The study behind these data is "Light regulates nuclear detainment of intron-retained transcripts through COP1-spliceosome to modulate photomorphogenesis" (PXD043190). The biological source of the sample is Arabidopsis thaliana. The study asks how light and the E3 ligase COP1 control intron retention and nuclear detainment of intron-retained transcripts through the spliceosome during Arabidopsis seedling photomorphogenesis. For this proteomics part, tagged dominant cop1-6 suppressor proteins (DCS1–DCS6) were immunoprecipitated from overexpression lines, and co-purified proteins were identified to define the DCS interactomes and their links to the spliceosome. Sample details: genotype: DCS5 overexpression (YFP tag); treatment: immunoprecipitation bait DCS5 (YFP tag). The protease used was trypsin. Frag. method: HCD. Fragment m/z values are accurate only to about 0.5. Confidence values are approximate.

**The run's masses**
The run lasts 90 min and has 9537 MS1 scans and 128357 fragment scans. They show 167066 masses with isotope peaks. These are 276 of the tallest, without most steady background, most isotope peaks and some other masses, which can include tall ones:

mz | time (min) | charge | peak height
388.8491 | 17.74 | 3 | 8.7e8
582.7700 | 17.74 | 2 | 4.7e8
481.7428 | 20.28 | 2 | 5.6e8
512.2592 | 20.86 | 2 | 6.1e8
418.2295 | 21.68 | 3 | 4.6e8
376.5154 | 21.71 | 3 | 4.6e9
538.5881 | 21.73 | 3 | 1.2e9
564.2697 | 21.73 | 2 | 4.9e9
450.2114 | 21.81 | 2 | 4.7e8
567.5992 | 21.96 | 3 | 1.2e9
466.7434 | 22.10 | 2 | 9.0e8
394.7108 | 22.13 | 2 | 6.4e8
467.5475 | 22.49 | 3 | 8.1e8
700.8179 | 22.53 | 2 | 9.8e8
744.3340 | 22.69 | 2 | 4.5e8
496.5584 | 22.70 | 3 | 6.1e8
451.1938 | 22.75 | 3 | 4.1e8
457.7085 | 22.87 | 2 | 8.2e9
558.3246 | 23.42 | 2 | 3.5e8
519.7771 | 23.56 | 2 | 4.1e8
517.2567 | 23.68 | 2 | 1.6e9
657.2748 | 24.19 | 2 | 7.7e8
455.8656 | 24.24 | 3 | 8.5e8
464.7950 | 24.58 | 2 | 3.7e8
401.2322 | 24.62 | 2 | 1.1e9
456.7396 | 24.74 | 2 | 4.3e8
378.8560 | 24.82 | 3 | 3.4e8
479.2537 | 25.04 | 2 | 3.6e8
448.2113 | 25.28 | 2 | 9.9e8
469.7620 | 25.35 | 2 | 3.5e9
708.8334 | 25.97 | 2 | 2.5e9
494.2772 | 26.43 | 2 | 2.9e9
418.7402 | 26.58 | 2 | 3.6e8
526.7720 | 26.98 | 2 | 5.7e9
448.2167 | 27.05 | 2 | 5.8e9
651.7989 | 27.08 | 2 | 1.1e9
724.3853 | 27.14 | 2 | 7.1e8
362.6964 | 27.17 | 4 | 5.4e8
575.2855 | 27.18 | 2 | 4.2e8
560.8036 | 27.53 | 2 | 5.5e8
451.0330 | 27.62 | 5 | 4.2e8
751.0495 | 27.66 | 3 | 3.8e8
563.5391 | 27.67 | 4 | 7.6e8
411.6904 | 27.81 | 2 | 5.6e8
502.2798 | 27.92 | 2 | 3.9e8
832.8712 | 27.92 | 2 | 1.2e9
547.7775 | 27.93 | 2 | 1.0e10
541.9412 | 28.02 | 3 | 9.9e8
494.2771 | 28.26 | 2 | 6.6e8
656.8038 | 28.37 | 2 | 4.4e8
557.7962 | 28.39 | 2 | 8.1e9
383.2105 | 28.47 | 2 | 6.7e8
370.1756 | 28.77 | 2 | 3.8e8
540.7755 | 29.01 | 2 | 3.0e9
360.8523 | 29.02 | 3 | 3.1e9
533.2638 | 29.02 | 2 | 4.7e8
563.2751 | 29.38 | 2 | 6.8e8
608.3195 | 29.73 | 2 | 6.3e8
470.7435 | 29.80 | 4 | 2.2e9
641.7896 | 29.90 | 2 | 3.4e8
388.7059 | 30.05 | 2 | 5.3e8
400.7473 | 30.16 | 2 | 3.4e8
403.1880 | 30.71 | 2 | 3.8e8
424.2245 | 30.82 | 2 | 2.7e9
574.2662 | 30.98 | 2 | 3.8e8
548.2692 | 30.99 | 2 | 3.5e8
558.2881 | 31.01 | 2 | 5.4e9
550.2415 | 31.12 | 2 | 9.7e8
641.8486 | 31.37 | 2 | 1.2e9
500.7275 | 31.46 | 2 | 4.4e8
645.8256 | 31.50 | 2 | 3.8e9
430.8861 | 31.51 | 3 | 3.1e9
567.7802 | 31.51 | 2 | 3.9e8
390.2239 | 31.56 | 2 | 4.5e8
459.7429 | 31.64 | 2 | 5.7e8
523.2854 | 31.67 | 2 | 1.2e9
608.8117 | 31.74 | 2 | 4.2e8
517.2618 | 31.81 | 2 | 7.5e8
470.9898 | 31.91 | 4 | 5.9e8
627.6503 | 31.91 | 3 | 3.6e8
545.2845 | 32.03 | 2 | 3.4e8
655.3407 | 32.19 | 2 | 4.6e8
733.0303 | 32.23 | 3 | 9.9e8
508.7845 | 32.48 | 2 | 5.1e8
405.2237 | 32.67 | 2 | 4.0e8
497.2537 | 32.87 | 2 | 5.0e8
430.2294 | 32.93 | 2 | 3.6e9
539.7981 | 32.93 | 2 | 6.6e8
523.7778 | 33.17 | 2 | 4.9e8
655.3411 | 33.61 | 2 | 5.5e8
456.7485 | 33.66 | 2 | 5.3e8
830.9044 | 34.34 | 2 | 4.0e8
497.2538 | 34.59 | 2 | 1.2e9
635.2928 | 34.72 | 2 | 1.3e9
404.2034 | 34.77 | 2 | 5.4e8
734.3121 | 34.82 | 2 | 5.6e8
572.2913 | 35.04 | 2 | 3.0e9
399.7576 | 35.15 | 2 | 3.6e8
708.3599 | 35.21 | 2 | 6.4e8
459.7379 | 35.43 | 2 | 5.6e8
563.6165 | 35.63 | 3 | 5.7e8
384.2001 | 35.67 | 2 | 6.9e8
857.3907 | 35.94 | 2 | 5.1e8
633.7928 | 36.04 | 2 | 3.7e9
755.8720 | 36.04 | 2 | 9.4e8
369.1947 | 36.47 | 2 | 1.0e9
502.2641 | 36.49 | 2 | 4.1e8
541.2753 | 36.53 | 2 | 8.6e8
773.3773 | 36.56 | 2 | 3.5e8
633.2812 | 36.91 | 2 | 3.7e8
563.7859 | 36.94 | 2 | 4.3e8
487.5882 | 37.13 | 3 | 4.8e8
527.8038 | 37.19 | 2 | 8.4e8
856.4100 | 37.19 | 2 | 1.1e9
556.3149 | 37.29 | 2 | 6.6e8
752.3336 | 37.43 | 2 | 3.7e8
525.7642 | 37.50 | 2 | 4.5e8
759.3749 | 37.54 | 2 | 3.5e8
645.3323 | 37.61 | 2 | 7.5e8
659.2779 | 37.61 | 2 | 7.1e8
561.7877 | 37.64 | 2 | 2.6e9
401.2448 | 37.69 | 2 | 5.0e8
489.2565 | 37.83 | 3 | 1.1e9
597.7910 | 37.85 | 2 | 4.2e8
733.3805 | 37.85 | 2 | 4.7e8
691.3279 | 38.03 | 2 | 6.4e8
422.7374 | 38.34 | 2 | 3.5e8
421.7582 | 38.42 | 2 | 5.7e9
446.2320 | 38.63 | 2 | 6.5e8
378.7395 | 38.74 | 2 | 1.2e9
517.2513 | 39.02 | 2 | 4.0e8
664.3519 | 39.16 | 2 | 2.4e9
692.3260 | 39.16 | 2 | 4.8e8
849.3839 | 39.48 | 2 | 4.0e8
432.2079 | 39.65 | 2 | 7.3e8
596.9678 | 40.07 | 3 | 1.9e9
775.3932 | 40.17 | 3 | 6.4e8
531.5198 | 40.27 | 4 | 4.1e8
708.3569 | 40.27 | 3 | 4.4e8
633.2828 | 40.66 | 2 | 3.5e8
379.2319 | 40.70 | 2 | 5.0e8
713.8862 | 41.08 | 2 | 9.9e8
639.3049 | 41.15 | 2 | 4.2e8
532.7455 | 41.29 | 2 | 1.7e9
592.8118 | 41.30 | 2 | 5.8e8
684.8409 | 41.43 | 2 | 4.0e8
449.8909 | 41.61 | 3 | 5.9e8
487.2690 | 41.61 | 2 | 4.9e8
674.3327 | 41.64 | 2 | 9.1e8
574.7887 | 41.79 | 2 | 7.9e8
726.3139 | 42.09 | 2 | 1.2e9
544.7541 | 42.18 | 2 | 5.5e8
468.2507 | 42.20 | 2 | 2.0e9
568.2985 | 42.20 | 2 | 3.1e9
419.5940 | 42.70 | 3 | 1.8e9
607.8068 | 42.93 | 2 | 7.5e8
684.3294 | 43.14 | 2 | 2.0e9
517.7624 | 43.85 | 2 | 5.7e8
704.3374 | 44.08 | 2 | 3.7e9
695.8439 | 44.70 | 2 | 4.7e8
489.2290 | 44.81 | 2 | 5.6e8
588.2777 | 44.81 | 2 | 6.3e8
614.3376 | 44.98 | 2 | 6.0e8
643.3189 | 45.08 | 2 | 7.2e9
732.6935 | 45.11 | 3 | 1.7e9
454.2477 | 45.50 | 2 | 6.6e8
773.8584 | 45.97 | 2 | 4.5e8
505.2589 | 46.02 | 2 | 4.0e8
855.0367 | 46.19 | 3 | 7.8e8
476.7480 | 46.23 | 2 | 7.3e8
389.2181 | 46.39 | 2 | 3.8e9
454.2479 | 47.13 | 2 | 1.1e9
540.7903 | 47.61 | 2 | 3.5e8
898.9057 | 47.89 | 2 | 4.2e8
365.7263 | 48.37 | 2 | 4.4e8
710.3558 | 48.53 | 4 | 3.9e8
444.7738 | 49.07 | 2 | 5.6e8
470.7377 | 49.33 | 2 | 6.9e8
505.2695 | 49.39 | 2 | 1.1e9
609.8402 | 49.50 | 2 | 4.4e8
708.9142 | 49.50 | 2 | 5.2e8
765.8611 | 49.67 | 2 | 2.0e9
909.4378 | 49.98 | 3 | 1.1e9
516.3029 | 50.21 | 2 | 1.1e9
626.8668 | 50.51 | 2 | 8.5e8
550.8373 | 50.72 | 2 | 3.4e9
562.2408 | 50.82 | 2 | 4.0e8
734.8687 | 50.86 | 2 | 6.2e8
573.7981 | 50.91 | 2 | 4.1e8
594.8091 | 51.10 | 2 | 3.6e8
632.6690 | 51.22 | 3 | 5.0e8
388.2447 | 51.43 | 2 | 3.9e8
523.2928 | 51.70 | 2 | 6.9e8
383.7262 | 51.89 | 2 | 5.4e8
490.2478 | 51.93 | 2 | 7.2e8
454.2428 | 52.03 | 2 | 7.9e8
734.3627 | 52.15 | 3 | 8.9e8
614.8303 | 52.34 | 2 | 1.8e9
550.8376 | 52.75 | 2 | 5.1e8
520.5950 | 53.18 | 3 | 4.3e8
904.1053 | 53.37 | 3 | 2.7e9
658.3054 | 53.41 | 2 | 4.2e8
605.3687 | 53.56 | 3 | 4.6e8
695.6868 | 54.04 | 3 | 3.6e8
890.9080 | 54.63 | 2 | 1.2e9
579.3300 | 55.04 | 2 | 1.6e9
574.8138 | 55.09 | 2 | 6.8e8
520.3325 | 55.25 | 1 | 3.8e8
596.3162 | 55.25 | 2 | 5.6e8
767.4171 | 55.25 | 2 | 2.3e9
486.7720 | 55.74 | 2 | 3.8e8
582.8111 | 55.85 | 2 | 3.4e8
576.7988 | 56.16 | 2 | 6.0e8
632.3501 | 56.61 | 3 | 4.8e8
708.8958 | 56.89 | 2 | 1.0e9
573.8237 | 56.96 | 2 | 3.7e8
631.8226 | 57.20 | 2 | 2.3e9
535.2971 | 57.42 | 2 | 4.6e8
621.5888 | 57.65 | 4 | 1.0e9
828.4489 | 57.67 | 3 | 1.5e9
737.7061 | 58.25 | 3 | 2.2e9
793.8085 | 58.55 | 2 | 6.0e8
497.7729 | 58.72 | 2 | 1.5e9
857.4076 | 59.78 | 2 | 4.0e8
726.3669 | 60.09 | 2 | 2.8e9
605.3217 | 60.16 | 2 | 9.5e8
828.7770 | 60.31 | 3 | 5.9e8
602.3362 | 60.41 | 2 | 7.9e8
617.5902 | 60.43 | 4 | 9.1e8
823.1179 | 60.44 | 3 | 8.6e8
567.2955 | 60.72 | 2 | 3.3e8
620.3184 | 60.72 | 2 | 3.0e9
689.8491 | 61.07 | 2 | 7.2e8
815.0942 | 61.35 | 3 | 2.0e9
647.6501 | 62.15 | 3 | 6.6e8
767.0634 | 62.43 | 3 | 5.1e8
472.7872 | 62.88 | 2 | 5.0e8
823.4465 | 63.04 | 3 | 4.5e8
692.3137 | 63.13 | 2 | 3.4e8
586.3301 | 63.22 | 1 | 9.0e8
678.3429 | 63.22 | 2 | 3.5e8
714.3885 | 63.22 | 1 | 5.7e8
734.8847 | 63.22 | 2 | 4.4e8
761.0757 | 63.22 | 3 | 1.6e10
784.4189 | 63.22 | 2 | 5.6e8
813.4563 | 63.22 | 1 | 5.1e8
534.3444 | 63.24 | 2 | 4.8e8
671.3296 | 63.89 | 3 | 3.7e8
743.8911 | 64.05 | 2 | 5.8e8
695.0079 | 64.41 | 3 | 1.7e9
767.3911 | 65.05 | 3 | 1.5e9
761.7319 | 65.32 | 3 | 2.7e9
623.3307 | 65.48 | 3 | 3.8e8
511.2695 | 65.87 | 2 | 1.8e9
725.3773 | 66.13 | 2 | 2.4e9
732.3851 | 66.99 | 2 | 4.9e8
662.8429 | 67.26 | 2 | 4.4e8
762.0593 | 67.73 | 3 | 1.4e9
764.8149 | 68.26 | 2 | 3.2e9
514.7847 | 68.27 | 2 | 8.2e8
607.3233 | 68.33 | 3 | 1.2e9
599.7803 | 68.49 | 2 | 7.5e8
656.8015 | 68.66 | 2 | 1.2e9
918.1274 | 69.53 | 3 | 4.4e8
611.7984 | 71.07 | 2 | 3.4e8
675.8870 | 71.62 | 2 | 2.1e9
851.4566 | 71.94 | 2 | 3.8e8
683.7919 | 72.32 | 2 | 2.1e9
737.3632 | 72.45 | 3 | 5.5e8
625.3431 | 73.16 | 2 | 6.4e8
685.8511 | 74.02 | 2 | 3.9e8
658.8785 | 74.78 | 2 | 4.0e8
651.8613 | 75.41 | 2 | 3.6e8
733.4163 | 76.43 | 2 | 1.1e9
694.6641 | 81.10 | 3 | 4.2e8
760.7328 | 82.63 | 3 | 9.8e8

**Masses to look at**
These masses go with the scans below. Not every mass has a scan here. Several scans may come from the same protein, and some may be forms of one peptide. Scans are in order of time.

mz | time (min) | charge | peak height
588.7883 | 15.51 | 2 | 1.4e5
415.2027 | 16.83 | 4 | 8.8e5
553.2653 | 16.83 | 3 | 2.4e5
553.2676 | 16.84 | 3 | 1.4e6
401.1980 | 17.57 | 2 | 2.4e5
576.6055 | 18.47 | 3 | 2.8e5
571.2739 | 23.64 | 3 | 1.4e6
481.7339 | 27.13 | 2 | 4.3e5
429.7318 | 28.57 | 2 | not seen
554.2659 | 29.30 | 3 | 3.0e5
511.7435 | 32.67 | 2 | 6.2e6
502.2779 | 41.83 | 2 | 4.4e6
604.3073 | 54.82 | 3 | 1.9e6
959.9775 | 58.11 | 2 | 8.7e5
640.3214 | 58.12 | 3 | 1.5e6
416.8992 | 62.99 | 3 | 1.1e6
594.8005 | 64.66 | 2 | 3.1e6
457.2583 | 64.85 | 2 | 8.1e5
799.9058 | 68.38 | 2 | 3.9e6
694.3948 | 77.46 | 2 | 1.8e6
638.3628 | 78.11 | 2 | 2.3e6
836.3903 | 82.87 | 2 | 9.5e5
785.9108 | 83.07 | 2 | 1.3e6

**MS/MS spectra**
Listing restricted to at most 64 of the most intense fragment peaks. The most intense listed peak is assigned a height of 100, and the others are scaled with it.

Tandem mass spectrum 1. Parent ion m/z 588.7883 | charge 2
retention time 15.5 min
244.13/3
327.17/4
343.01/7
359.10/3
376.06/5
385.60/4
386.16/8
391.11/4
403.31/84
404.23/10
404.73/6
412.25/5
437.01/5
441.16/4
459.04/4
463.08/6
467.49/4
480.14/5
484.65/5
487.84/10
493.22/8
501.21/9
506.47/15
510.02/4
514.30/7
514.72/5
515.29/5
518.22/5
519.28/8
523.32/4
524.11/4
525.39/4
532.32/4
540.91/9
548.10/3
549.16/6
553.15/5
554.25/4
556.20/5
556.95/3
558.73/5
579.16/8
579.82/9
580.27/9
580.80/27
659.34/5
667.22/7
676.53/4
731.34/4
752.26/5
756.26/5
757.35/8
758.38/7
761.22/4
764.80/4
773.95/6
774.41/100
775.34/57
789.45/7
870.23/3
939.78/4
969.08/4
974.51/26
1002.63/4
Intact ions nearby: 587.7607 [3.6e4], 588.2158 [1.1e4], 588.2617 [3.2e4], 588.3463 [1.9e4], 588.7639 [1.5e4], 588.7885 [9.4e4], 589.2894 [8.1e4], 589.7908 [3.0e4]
Possible sequences: none found

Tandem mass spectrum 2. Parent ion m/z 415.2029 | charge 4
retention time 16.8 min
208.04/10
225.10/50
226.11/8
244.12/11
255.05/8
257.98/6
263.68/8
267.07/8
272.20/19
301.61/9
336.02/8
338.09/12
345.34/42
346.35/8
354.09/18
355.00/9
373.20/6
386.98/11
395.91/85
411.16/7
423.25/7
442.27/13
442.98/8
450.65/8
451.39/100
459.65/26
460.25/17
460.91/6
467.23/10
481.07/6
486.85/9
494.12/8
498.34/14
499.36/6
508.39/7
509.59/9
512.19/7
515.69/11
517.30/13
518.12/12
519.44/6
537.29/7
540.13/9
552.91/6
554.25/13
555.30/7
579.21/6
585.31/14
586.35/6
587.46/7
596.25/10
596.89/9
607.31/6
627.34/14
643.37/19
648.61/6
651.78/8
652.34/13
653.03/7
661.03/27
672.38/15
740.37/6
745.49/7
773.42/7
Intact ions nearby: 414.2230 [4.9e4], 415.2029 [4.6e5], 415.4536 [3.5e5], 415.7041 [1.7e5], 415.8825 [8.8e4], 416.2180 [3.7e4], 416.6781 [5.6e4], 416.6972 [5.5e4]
Possible sequences:
- ISHESADQTSSSRPR	confident, 99%
From: Probable transmembrane GTPase FZO-like, chloroplastic (FZL, Q1KPV0)
Annotated peaks: 395.91 (y7++), 345.34 (y9+++ or y6++), 661.03 (y12++), 459.65 (y8++), 272.20 (y2), 672.38 (y6-NH3), 585.31 (y5-NH3), 517.30 (y9++), 554.25 (b5), 338.09 (b3), 596.25 (y11++), 467.23 (b4), 552.91 (y10++), 740.37 (b7), 586.35 (y5-NH3 M+1)

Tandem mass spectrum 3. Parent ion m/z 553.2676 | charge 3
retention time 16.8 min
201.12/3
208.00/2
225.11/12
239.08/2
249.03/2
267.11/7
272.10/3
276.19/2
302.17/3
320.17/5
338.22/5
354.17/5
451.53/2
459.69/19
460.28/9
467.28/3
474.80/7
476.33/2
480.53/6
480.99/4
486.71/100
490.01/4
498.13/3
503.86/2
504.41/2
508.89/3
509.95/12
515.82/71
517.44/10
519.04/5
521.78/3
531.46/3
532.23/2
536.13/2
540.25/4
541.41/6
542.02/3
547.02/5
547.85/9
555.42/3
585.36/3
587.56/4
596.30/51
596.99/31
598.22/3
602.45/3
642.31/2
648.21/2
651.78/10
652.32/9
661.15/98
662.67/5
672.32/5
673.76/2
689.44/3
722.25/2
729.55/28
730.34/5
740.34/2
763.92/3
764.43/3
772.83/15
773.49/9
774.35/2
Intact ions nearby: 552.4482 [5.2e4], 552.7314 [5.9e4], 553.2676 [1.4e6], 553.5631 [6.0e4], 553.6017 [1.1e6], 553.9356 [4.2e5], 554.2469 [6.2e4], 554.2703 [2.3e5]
The same neutral mass as scan 2, at another charge and at about the same time. The peaks in common include scan 2's b3, b4, b7, y2, y8++, y9++, y11++ and y12++.
Possible sequences:
- ISHESADQTSSSRPR	confident, 99%
From: Probable transmembrane GTPase FZO-like, chloroplastic (FZL, Q1KPV0)
Annotated peaks: 486.71 (y13+++), 661.15 (y12++), 515.82 (y14+++), 596.30 (y11++), 729.55 (y13++), 459.69 (y8++), 772.83 (y14++), 651.78 (y12-H2O++), 517.44 (y9++), 338.22 (b3), 467.28 (b4), 272.10 (y2), 201.12 (b2), 602.45 (y5), 689.44 (y6), 740.34 (b7)

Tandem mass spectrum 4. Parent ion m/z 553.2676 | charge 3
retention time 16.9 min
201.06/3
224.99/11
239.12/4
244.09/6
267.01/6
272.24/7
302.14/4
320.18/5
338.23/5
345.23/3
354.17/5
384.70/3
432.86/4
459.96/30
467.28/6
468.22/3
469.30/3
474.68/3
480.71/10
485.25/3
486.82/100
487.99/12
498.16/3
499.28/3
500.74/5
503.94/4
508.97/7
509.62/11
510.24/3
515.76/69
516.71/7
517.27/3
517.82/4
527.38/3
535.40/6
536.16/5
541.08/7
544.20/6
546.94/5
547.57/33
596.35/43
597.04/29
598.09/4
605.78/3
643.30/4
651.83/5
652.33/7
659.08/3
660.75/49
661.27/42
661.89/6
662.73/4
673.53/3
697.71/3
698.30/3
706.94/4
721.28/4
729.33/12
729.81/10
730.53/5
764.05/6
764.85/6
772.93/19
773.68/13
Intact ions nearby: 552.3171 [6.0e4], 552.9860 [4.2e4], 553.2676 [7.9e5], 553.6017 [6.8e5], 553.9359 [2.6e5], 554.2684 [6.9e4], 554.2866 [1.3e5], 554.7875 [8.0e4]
The same precursor as scan 3 and at about the same time. Recurring here: that scan's y2, y8++, y11++, y12++, y13++, y13+++, y14++ and y14+++.
Possible sequences:
- ISHESADQTSSSRPR	confident, 99%
From: Probable transmembrane GTPase FZO-like, chloroplastic (FZL, Q1KPV0)
Annotated peaks: 486.82 (y13+++), 515.76 (y14+++), 660.75 (y12++), 596.35 (y11++), 547.57 (precursor-H2O+++), 459.96 (y8++), 772.93 (y14++), 729.33 (y13++), 480.71 (y13-H2O+++), 272.24 (y2), 467.28 (b4), 338.23 (b3), 201.06 (b2)

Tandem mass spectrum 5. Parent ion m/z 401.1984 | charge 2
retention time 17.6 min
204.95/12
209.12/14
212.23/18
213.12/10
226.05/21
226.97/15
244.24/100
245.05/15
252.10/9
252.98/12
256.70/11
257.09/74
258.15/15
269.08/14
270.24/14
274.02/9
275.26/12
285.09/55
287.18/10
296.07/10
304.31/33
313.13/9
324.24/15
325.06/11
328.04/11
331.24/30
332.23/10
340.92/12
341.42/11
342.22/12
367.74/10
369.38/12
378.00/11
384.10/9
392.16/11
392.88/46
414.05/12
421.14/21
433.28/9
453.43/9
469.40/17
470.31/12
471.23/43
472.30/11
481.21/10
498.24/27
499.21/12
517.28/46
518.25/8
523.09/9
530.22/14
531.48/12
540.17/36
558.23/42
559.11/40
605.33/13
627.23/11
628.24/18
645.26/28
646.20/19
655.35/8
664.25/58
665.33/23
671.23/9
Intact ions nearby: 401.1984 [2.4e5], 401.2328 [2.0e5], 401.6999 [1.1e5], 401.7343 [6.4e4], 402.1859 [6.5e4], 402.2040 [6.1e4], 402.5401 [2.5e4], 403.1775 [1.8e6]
Possible sequences:
- HFGESPK	confident, 99%
From: 2-hydroxyacyl-CoA lyase (HACL, Q9LF46)
Annotated peaks: 244.24 (y2), 257.09 (a2), 664.25 (y6), 285.09 (b2), 517.28 (y5), 471.23 (b4), 558.23 (b5), 331.24 (y3), 665.33 (y6 M+1), 342.22 (b3), 472.30 (b4 M+1), 392.16 (precursor-H2O++), 655.35 (b6), 518.25 (y5 M+1)

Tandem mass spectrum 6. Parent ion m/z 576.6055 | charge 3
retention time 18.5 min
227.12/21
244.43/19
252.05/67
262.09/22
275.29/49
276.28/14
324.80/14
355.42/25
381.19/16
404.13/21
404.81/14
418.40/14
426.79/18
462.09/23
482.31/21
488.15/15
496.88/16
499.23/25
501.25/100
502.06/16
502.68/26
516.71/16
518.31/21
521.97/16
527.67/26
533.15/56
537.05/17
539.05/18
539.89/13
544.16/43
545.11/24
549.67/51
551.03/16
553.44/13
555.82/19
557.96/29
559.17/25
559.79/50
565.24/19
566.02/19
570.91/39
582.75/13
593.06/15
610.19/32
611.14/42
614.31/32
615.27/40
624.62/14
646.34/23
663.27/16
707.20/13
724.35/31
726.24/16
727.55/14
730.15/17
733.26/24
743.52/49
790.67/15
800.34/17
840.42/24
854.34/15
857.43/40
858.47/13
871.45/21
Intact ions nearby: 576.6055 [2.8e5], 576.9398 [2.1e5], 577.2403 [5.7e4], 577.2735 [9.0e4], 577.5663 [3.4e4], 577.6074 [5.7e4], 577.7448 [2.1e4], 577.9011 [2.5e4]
Possible sequences:
- NHETQNM(+15.99)NELPEKK	confident, 99%
From: Probable transmembrane GTPase FZO-like, chloroplastic (FZL, Q1KPV0)
Annotated peaks: 501.25 (y4), 252.05 (b2), 559.79 (y9++), 275.29 (y2), 743.52 (y6), 857.43 (y7), 570.91 (precursor-H2O+++), 610.19 (b5), 614.31 (y5), 724.35 (b6), 557.96 (b9++), 502.68 (y8++), 404.13 (y3), 381.19 (b3), 663.27 (b11++), 502.06 (y4 M+1), 727.55 (b12++), 707.20 (b6-NH3), 858.47 (y7 M+1)

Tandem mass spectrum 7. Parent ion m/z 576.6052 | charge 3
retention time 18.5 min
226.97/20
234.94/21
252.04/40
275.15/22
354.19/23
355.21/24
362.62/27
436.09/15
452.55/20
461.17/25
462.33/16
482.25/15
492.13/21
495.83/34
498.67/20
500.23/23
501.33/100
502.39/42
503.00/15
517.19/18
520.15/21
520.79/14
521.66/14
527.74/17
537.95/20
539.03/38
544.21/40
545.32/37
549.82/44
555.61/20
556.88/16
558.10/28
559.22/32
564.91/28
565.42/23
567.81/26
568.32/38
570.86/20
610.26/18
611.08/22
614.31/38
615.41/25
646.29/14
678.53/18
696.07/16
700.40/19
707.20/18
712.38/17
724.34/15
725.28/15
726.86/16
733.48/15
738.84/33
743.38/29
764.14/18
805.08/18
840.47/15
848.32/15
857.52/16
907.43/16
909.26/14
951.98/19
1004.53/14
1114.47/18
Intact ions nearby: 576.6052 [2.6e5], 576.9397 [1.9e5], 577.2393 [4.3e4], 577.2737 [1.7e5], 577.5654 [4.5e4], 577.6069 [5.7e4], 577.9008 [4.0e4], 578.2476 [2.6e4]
The same precursor as scan 6 and at about the same time. The peaks in common include that scan's b5, b6, y2, y4, y5, y6, y7 and y8++.
Possible sequences:
- NHETQNM(+15.99)NELPEKK	confident, 99%
From: Probable transmembrane GTPase FZO-like, chloroplastic (FZL, Q1KPV0)
Annotated peaks: 501.33 (y4), 502.39 (y4 M+1), 252.04 (b2), 614.31 (y5), 738.84 (y12++), 743.38 (y6), 362.62 (b6++), 275.15 (y2), 570.86 (precursor-H2O+++), 610.26 (b5), 1114.47 (b9), 707.20 (b6-NH3), 857.52 (y7), 724.34 (b6), 482.25 (b4), 503.00 (y8++), 436.09 (b7++), 1004.53 (y8)

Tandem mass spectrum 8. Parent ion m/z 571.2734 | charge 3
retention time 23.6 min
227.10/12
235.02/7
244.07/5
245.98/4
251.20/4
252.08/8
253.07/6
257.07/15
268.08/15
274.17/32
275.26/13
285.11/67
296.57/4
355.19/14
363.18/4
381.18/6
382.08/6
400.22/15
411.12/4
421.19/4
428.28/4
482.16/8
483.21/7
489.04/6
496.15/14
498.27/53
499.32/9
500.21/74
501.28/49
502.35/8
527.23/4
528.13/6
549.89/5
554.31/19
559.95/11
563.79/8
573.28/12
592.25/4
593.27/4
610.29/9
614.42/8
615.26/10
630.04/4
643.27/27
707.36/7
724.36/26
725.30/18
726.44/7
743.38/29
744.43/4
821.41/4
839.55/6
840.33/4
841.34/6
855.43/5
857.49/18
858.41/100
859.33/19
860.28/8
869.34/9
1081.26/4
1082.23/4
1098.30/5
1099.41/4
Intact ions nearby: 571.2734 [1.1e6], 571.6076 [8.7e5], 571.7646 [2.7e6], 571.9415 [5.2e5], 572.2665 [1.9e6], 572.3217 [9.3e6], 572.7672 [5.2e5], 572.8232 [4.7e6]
Compared with scan 7, this peptide measures about 16.00 Da lighter. Recurring here: that scan's b4, b5, b6, y2, y4, y5, y6 and y7. Shifted by that mass, divided by the ion's charge: scan 7's b7++ to 428.28, b9 to 1098.30.
Possible sequences:
- NHETQNMNELPEKK	confident, 99%
From: Probable transmembrane GTPase FZO-like, chloroplastic (FZL, Q1KPV0)
Annotated peaks: 501.28 (y4), 743.38 (y6), 724.36 (b6), 857.49 (y7), 275.26 (y2), 610.29 (b5), 252.08 (b2), 482.16 (b4), 502.35 (y4 M+1), 614.42 (y5), 707.36 (b6-NH3), 381.18 (b3), 855.43 (b7), 1098.30 (b9), 549.89 (b9++), 592.25 (b5-H2O), 744.43 (y6 M+1), 428.28 (b7++), 1099.41 (b9 M+1), 251.20 (y4++)

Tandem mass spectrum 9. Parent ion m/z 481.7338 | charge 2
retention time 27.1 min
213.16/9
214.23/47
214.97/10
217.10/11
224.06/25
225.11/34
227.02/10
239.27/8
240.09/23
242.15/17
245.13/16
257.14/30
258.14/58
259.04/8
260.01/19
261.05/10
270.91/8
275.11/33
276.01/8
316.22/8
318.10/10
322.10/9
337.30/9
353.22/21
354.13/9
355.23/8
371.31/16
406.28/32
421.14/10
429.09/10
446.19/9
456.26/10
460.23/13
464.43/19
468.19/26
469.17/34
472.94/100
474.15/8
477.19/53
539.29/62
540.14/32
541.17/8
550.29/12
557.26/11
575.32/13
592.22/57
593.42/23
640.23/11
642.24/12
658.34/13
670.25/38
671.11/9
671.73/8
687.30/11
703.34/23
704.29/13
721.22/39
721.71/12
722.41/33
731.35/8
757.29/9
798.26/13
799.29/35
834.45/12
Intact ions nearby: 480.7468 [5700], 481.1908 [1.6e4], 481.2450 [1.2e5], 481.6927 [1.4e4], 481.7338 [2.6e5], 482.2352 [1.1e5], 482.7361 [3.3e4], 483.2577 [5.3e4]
Possible sequences:
- QLEDAMQK	confident, 99%
From: Probable transmembrane GTPase FZO-like, chloroplastic (FZL, Q1KPV0)
Annotated peaks: 472.94 (precursor-H2O++), 592.22 (y5), 477.19 (y4), 214.23 (a2), 721.22 (y6), 670.25 (b6-H2O), 799.29 (b7-NH3), 469.17 (b4-NH3), 225.11 (b2-NH3), 275.11 (y2), 406.28 (y3), 257.14 (y2-H2O), 468.19 (b4-H2O), 224.06 (b2-H2O), 593.42 (y5 M+1), 353.22 (b3-H2O), 242.15 (b2), 798.26 (b7-H2O), 834.45 (y7), 557.26 (b5), 671.11 (b6-H2O M+1), 239.27 (y4++)

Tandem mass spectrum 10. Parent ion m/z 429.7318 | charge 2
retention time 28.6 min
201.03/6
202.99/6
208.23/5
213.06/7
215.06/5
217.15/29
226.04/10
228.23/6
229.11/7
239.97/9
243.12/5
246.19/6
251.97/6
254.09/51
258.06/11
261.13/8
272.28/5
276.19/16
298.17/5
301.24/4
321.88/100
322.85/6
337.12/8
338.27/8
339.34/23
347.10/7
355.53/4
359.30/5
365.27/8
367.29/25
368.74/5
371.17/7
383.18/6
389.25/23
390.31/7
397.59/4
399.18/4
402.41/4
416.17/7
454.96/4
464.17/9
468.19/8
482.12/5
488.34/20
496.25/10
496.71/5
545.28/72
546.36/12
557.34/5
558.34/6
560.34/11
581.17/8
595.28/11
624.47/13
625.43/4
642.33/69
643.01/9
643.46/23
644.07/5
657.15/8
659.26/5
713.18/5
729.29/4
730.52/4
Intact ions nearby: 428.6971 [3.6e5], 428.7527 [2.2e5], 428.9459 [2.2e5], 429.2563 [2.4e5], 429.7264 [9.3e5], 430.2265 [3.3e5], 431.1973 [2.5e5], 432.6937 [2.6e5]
Possible sequences:
- DTPGVIEK	confident, 99%
From: GTPase ERA-like, chloroplastic (At5g66470, Q8VZ74)
Annotated peaks: 321.88 (y6++), 545.28 (y5), 642.33 (y6), 217.15 (b2), 389.25 (y3), 488.34 (y4), 276.19 (y2), 546.36 (y5 M+1), 390.31 (y3 M+1), 371.17 (b4)

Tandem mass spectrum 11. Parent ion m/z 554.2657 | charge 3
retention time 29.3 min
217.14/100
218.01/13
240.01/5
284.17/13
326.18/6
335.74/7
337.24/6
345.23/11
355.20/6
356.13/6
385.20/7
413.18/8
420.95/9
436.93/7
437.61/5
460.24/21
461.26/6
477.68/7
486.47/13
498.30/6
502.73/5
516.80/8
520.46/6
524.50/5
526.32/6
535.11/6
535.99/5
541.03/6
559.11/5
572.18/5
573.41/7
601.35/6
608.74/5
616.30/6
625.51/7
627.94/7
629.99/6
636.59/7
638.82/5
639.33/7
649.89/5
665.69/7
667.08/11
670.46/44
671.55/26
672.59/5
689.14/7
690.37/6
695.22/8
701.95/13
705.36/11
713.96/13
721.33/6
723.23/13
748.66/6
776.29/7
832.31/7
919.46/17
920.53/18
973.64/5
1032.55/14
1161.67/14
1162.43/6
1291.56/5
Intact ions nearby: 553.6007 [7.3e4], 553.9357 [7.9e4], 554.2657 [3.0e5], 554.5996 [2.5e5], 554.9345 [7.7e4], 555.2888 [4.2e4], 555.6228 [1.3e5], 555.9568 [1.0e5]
Possible sequences:
- GPEEISGPHKEDPAPT	confident, 99%
From: 2-hydroxyacyl-CoA lyase (HACL, Q9LF46)
Annotated peaks: 217.14 (y2), 670.46 (b7), 460.24 (y13+++), 1161.67 (b11), 1032.55 (b10), 284.17 (b3), 723.23 (b14++), 713.96 (b14-H2O++), 345.23 (b10+++), 413.18 (b4), 516.80 (b10++), 385.20 (y4), 526.32 (b5), 498.30 (a5), 638.82 (b12++)

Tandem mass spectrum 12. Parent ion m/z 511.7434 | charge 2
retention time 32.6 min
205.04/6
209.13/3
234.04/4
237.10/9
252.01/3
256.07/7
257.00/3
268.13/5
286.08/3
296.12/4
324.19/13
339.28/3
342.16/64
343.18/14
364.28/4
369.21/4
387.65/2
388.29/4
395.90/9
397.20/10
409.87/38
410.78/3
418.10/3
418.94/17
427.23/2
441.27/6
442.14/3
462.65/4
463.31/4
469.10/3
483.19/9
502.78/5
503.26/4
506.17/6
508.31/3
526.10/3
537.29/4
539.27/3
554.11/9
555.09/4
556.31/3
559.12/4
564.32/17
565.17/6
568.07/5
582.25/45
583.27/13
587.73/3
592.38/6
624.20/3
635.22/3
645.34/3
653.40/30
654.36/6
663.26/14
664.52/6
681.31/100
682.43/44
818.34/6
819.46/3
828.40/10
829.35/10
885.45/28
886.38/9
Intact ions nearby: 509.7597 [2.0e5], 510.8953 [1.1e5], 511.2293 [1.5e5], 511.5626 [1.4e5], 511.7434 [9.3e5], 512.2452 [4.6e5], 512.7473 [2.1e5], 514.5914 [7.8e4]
Possible sequences:
- HGGSGSVVHW	confident, 99%
From: MLP-like protein 34 (MLP34, Q9SSK7)
Annotated peaks: 681.31 (b8), 342.16 (y2), 582.25 (b7), 682.43 (b8 M+1), 409.87 (b9++), 885.45 (y9), 564.32 (b7-H2O), 663.26 (b8-H2O), 324.19 (y2-H2O), 583.27 (b7 M+1), 828.40 (y8), 483.19 (b6), 886.38 (y9 M+1), 818.34 (b9), 441.27 (y3), 565.17 (b7-H2O M+1), 205.04 (y1), 502.78 (precursor-H2O++), 234.04 (b3-H2O), 339.28 (b4), 819.46 (b9 M+1), 252.01 (b3)

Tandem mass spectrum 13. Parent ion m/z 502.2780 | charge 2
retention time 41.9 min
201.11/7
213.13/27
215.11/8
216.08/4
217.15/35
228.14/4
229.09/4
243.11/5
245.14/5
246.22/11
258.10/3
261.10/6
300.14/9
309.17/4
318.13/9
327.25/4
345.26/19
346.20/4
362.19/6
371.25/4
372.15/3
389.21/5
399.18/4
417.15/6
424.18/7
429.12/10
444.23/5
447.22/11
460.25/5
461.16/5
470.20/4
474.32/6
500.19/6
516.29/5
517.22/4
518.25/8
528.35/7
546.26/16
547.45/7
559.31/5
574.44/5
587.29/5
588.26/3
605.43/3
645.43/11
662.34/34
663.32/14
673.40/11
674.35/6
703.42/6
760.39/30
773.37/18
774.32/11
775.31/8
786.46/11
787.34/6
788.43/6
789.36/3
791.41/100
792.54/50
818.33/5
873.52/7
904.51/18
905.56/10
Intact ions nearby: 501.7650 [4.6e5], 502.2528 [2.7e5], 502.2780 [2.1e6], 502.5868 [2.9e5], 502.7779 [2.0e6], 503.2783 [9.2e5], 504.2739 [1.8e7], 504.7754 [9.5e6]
Possible sequences:
- VIEGMEVVK	confident, 99%
From: Photosynthetic NDH subunit of lumenal location 5, chloroplastic (PNSL5, Q9ASS6)
Annotated peaks: 791.41 (y7), 792.54 (y7 M+1), 662.34 (y6), 213.13 (b2), 345.26 (y3), 773.37 (y7-H2O), 904.51 (y8), 663.32 (y6 M+1), 774.32 (y7-H2O M+1), 246.22 (y2), 645.43 (y6-NH3), 905.56 (y8 M+1), 474.32 (y4), 587.29 (y5-H2O), 228.14 (y2-H2O), 371.25 (a4), 399.18 (b4), 327.25 (y3-H2O), 605.43 (y5)

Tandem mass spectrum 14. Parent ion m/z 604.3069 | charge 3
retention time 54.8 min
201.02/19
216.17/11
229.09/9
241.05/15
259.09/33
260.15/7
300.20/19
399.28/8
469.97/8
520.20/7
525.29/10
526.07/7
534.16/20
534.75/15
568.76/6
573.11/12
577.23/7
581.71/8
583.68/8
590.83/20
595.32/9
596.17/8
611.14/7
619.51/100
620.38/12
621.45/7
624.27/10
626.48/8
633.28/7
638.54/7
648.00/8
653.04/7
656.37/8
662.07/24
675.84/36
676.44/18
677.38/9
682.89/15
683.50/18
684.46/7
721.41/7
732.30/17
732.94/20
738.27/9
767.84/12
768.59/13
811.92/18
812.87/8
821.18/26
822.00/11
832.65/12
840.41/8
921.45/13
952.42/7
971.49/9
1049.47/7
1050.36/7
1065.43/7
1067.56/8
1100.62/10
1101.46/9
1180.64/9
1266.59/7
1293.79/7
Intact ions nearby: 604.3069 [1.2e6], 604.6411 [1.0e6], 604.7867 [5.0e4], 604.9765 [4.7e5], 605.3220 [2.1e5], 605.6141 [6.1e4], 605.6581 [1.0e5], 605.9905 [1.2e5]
Possible sequences:
- AVEVSKEIDEHLLAEE	confident, 99%
From: MLP-like protein 34 (MLP34, Q9SSK7)
Annotated peaks: 619.51 (b11++), 675.84 (b12++), 259.09 (y2-H2O), 821.18 (y14++), 300.20 (b3), 811.92 (y14-H2O++), 732.30 (b13++), 534.75 (y9++), 767.84 (b14++), 832.65 (b15++), 1100.62 (b10), 971.49 (b9), 399.28 (b4), 840.41 (y7)

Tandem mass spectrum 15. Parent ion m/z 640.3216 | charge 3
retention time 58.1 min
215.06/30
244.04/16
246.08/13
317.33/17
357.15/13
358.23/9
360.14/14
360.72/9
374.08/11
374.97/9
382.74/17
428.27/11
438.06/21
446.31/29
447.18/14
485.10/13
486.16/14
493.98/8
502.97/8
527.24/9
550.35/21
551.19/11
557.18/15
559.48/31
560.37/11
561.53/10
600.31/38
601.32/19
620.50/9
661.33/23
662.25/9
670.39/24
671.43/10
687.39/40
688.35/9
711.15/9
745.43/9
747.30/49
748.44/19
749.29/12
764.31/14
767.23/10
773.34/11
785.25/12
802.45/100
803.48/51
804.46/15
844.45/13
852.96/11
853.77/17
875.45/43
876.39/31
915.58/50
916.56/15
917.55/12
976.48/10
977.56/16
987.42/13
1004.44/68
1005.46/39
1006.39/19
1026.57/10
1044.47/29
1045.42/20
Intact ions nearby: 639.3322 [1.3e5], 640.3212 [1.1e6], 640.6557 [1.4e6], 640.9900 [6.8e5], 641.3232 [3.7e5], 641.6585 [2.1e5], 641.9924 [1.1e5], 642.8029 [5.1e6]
Possible sequences:
- DVGRGDFQELDQIEAVK	confident, 99%
From: 2-hydroxyacyl-CoA lyase (HACL, Q9LF46)
Annotated peaks: 802.45 (y7), 1004.44 (b9), 803.48 (y7 M+1), 915.58 (y8), 747.30 (b7), 875.45 (b8), 687.39 (y6), 1005.46 (b9 M+1), 600.31 (b6), 559.48 (b10++ or y5), 215.06 (b2), 446.31 (y4), 670.39 (y6-NH3), 550.35 (b10-H2O++ or y14+++), 601.32 (b6 M+1), 748.44 (b7 M+1), 317.33 (y3), 916.56 (y8 M+1), 246.08 (y2), 428.27 (b4), 852.96 (y15++), 671.43 (y6-NH3 M+1), 688.35 (y6 M+1), 502.97 (b9++)

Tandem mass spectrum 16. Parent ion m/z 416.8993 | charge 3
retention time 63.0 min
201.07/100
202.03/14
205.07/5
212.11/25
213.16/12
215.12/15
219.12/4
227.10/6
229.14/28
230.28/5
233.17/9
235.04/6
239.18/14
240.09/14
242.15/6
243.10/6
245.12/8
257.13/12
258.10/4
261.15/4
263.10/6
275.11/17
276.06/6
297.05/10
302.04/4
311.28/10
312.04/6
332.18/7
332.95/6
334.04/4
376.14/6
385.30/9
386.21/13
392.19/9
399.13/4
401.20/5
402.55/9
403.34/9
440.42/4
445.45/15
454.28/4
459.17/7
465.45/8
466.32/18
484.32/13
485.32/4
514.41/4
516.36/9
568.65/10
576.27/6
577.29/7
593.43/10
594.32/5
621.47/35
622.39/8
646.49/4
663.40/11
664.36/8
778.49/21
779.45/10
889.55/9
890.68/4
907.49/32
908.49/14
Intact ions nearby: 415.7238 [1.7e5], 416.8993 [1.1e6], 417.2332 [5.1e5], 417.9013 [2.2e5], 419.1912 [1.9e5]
Possible sequences:
- LDIEDFLQKK	confident, 99%
From: GTPase ERA-like, chloroplastic (At5g66470, Q8VZ74)
Annotated peaks: 201.07 (a2), 907.49 (y7), 229.14 (b2), 778.49 (y6), 275.11 (y2), 908.49 (y7 M+1), 386.21 (y3-NH3), 663.40 (y5), 779.45 (y6 M+1), 568.65 (y9++), 403.34 (y3), 516.36 (y4), 385.30 (y3-H2O), 332.18 (y5++), 454.28 (y7++)

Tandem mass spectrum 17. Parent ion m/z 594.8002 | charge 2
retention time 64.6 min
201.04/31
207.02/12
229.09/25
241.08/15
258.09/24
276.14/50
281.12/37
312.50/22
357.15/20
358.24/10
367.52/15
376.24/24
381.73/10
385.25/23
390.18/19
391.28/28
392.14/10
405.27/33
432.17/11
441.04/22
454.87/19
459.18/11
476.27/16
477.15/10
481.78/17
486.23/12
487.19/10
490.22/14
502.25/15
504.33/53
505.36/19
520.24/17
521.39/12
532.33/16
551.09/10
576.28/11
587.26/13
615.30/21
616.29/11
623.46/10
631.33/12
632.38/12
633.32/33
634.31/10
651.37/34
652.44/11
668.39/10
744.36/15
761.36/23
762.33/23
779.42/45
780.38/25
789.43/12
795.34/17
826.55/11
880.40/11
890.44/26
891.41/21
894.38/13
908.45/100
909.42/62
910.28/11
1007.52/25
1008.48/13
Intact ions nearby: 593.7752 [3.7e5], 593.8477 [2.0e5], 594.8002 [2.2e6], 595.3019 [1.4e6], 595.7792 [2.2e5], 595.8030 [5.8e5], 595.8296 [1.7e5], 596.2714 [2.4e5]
Possible sequences:
- FKDIFQEVY	confident, 99%
From: Cytosolic isocitrate dehydrogenase [NADP] (CICDH, Q9SRZ6) (or a close relative)
Annotated peaks: 908.45 (b7), 909.42 (b7 M+1), 504.33 (b4), 276.14 (b2), 779.42 (b6), 281.12 (y2), 651.37 (b5), 633.32 (b5-H2O), 391.28 (b3), 890.44 (b7-H2O), 1007.52 (b8), 258.09 (b2-H2O), 761.36 (b6-H2O), 505.36 (b4 M+1), 520.24 (y4-H2O), 1008.48 (b8 M+1), 486.23 (b4-H2O), 652.44 (b5 M+1)

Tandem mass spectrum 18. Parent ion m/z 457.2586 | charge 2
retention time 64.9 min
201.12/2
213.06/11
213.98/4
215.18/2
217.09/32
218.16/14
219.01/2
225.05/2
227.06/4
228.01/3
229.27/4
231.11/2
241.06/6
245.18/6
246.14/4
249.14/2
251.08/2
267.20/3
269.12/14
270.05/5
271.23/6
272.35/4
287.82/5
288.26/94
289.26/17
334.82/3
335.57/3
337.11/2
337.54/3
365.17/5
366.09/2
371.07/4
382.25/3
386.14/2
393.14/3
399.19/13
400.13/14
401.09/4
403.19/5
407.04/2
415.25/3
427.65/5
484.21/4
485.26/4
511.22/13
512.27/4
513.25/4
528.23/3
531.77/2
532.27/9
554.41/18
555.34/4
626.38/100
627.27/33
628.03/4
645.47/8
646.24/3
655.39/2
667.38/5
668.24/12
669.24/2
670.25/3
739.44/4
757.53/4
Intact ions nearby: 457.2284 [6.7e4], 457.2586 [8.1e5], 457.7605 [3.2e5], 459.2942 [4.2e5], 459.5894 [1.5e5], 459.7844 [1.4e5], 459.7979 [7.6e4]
Possible sequences:
- DATPQLLR	possible, 55%
- ETQPGLLR	unlikely, 25%
- anything else	unlikely, 20%
The evidence is split between these peptides.
From: LRR receptor-like serine/threonine-protein kinase GHR1 (GHR1, C0LGQ9), if the peptide is right
Annotated peaks under the best match: 626.38 (y5), 288.26 (y2), 627.27 (y5 M+1), 400.13 (y7++), 739.44 (b7)

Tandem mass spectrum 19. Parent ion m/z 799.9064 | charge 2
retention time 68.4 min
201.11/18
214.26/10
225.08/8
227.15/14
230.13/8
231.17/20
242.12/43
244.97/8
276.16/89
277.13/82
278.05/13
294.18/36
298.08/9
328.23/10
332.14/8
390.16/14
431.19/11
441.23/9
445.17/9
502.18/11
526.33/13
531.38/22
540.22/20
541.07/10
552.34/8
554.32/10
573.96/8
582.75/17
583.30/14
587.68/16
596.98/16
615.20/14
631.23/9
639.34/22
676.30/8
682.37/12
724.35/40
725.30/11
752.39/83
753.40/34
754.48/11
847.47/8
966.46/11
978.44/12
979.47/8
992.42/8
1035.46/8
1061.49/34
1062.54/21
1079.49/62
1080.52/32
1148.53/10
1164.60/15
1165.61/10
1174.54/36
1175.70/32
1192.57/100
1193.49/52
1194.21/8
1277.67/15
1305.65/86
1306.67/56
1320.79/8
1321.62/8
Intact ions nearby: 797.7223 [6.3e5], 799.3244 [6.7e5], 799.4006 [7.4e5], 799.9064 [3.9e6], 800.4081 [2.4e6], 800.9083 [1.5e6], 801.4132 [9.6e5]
Possible sequences:
- ISDEVAHPETLLQF	confident, 99%
From: MLP-like protein 34 (MLP34, Q9SSK7)
Annotated peaks: 1192.57 (b11), 276.16 (y2-H2O), 1305.65 (b12), 752.39 (b7), 1079.49 (b10), 1306.67 (b12 M+1), 1193.49 (b11 M+1), 294.18 (y2), 1174.54 (b11-H2O), 1061.49 (b10-H2O), 753.40 (b7 M+1), 1175.70 (b11-H2O M+1), 1080.52 (b10 M+1), 1062.54 (b10-H2O M+1), 540.22 (b10++), 201.11 (b2), 596.98 (b11++), 1164.60 (a11), 1277.67 (a12), 615.20 (b6), 390.16 (y3-NH3), 526.33 (b5-H2O), 978.44 (b9), 966.46 (y8-H2O), 445.17 (b4), 298.08 (b3-H2O), 979.47 (b9 M+1), 847.47 (y7)

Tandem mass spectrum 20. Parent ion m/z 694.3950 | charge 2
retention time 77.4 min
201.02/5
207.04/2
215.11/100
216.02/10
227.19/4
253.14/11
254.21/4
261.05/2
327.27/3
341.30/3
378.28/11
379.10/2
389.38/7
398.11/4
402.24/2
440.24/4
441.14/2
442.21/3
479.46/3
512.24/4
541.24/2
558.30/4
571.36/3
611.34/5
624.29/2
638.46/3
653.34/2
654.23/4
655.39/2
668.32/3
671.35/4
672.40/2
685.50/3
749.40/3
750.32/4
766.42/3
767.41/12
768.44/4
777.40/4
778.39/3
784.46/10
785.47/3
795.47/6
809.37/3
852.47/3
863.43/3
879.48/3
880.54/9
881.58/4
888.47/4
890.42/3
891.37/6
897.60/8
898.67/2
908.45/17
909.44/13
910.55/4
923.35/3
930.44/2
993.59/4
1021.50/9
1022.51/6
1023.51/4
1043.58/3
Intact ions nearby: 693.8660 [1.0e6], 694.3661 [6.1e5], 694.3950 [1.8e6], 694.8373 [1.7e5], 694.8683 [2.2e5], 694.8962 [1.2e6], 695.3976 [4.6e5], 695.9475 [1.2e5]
Possible sequences:
- LLNTENVILYPV	confident, 99%
From: Probable transmembrane GTPase FZO-like, chloroplastic (FZL, Q1KPV0)
Annotated peaks: 215.11 (y2), 767.41 (b7-NH3), 378.28 (y3), 784.46 (b7), 880.54 (b8-NH3), 897.60 (b8), 768.44 (b7-NH3 M+1), 993.59 (b9-NH3), 881.58 (b8-NH3 M+1), 227.19 (b2), 785.47 (b7 M+1), 571.36 (b5), 442.21 (b4), 879.48 (b8-H2O), 668.32 (b6-NH3), 766.42 (b7-H2O), 341.30 (b3), 379.10 (y3 M+1), 898.67 (b8 M+1)

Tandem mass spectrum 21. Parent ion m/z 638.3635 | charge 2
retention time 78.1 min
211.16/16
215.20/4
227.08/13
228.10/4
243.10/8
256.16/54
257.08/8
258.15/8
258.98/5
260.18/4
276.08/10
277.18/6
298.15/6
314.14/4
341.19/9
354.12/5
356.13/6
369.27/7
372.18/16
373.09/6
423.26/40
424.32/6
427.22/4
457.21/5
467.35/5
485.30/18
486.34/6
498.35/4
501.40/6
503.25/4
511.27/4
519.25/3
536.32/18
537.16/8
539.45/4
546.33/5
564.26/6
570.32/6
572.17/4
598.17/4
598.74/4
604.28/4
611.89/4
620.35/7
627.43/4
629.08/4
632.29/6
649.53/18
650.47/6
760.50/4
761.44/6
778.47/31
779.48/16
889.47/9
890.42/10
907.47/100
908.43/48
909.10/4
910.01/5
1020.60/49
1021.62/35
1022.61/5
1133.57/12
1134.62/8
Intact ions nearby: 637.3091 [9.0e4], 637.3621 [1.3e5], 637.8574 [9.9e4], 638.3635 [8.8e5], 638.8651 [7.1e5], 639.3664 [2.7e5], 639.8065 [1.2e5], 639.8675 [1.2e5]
Possible sequences:
- AALIEELLFEK	confident, 99%
From: Acyl carrier protein 2, chloroplastic (ACP2, P25701)
Annotated peaks: 907.47 (y7), 256.16 (b3), 1020.60 (y8), 908.43 (y7 M+1), 423.26 (y3), 1021.62 (y8 M+1), 778.47 (y6), 536.32 (y4), 649.53 (y5), 779.48 (y6 M+1), 1133.57 (y9), 890.42 (y7-NH3), 276.08 (y2), 889.47 (y7-H2O), 341.19 (a4), 1134.62 (y9 M+1), 537.16 (y4 M+1), 369.27 (b4), 650.47 (y5 M+1), 761.44 (y6-NH3), 632.29 (y5-NH3), 424.32 (y3 M+1), 498.35 (b5), 627.43 (b6), 760.50 (y6-H2O), 519.25 (y4-NH3)

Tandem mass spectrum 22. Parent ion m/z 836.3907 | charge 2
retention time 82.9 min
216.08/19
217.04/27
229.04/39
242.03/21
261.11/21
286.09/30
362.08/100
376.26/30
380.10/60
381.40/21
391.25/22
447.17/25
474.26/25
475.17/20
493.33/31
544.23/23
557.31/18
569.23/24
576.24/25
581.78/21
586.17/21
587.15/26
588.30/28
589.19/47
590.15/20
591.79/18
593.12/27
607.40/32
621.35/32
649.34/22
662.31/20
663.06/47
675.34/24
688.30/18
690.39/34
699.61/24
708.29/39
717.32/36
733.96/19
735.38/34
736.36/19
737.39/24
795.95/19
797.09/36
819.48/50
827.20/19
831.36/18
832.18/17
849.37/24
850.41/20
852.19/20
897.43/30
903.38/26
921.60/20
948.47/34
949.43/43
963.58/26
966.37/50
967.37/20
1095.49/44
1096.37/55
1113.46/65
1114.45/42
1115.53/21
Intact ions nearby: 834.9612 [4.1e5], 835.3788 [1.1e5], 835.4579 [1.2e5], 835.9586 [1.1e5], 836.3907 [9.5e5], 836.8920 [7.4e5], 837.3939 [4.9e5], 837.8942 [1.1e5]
Possible sequences:
- DTYLNTEEFIDAVAA	confident, 99%
From: Cytosolic isocitrate dehydrogenase [NADP] (CICDH, Q9SRZ6)
Annotated peaks: 362.08 (b3-H2O), 1113.46 (b9), 380.10 (b3), 966.37 (b8), 589.19 (b5-H2O), 1114.45 (b9 M+1), 708.29 (b6), 690.39 (b6-H2O), 607.40 (b5), 493.33 (b4), 217.04 (b2), 242.03 (y3-H2O), 967.37 (b8 M+1), 688.30 (y7-H2O)

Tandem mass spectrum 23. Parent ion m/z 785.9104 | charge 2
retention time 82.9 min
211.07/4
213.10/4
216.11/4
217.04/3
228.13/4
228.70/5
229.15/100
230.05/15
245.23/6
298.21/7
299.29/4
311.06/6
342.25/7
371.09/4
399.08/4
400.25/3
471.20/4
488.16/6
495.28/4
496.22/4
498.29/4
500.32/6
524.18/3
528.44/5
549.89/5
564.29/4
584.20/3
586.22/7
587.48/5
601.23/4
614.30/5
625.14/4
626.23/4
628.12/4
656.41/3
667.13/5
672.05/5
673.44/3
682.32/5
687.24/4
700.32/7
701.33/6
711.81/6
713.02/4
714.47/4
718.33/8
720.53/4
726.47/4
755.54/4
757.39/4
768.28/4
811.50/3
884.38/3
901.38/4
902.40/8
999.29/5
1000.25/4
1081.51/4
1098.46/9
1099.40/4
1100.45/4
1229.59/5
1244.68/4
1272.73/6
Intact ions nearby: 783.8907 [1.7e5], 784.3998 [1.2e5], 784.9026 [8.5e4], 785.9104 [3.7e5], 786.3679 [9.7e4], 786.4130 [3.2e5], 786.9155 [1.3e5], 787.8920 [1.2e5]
Possible sequences:
- NTLMGSNPDSVLLPL	probable, 90%
From: Probable transmembrane GTPase FZO-like, chloroplastic (FZL, Q1KPV0)
Annotated peaks: 229.15 (y2), 1098.46 (b11-H2O), 902.40 (a9), 718.33 (b7), 700.32 (b7-H2O), 342.25 (y3), 586.22 (b6-H2O), 500.32 (b5-NH3), 1229.59 (b12), 216.11 (b2)

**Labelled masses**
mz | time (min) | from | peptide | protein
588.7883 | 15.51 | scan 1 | unassigned | -
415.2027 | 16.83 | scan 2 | ISHESADQTSSSRPR | FZL
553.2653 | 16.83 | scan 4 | ISHESADQTSSSRPR | FZL
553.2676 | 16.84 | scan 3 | ISHESADQTSSSRPR | FZL
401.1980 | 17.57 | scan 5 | HFGESPK | HACL
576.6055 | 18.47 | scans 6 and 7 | NHETQNM(+15.99)NELPEKK | FZL
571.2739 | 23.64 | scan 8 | NHETQNMNELPEKK | FZL
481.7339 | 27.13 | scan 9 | QLEDAMQK | FZL
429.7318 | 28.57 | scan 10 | DTPGVIEK | At5g66470
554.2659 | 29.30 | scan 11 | GPEEISGPHKEDPAPT | HACL
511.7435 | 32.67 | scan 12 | HGGSGSVVHW | MLP34
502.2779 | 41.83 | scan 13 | VIEGMEVVK | PNSL5
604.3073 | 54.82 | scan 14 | AVEVSKEIDEHLLAEE | MLP34
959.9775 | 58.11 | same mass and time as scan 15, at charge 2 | DVGRGDFQELDQIEAVK | HACL
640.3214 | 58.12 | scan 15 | DVGRGDFQELDQIEAVK | HACL
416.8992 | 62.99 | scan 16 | LDIEDFLQKK | At5g66470
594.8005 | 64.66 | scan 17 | FKDIFQEVY | CICDH (or a close relative)
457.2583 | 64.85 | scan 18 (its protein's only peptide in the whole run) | DATPQLLR (uncertain) | GHR1, if the peptide is right (rests on one peptide)
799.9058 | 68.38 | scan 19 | ISDEVAHPETLLQF | MLP34
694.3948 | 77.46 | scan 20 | LLNTENVILYPV | FZL
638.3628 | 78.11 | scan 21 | AALIEELLFEK | ACP2
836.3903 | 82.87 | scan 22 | DTYLNTEEFIDAVAA | CICDH
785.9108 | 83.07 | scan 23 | NTLMGSNPDSVLLPL | FZL

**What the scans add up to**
- Scans 2, 3, 4, 6, 7, 8, 9, 20 and 23: 5 peptides of Probable transmembrane GTPase FZO-like, chloroplastic (FZL, Q1KPV0). These scans cover residues 50-64, 172-186, 283-296, 509-520 and 841-848 of its 912 residues.
- Scans 5, 11 and 15: 3 peptides of 2-hydroxyacyl-CoA lyase (HACL, Q9LF46). These scans cover residues 114-130, 291-297 and 494-509 of its 572 residues.
- Scans 10 and 16: 2 peptides of GTPase ERA-like, chloroplastic (At5g66470, Q8VZ74). These scans cover residues 183-190 and 386-395 of its 427 residues.
- Scans 12, 14 and 19: 3 peptides of MLP-like protein 34 (MLP34, Q9SSK7). These scans cover residues 131-144, 271-280 and 301-316 of its 316 residues.
- Scans 17 and 22: 2 peptides of Cytosolic isocitrate dehydrogenase [NADP] (CICDH, Q9SRZ6). These scans cover residues 223-231 and 388-402 of its 410 residues. 1 of the peptides could also come from a close relative.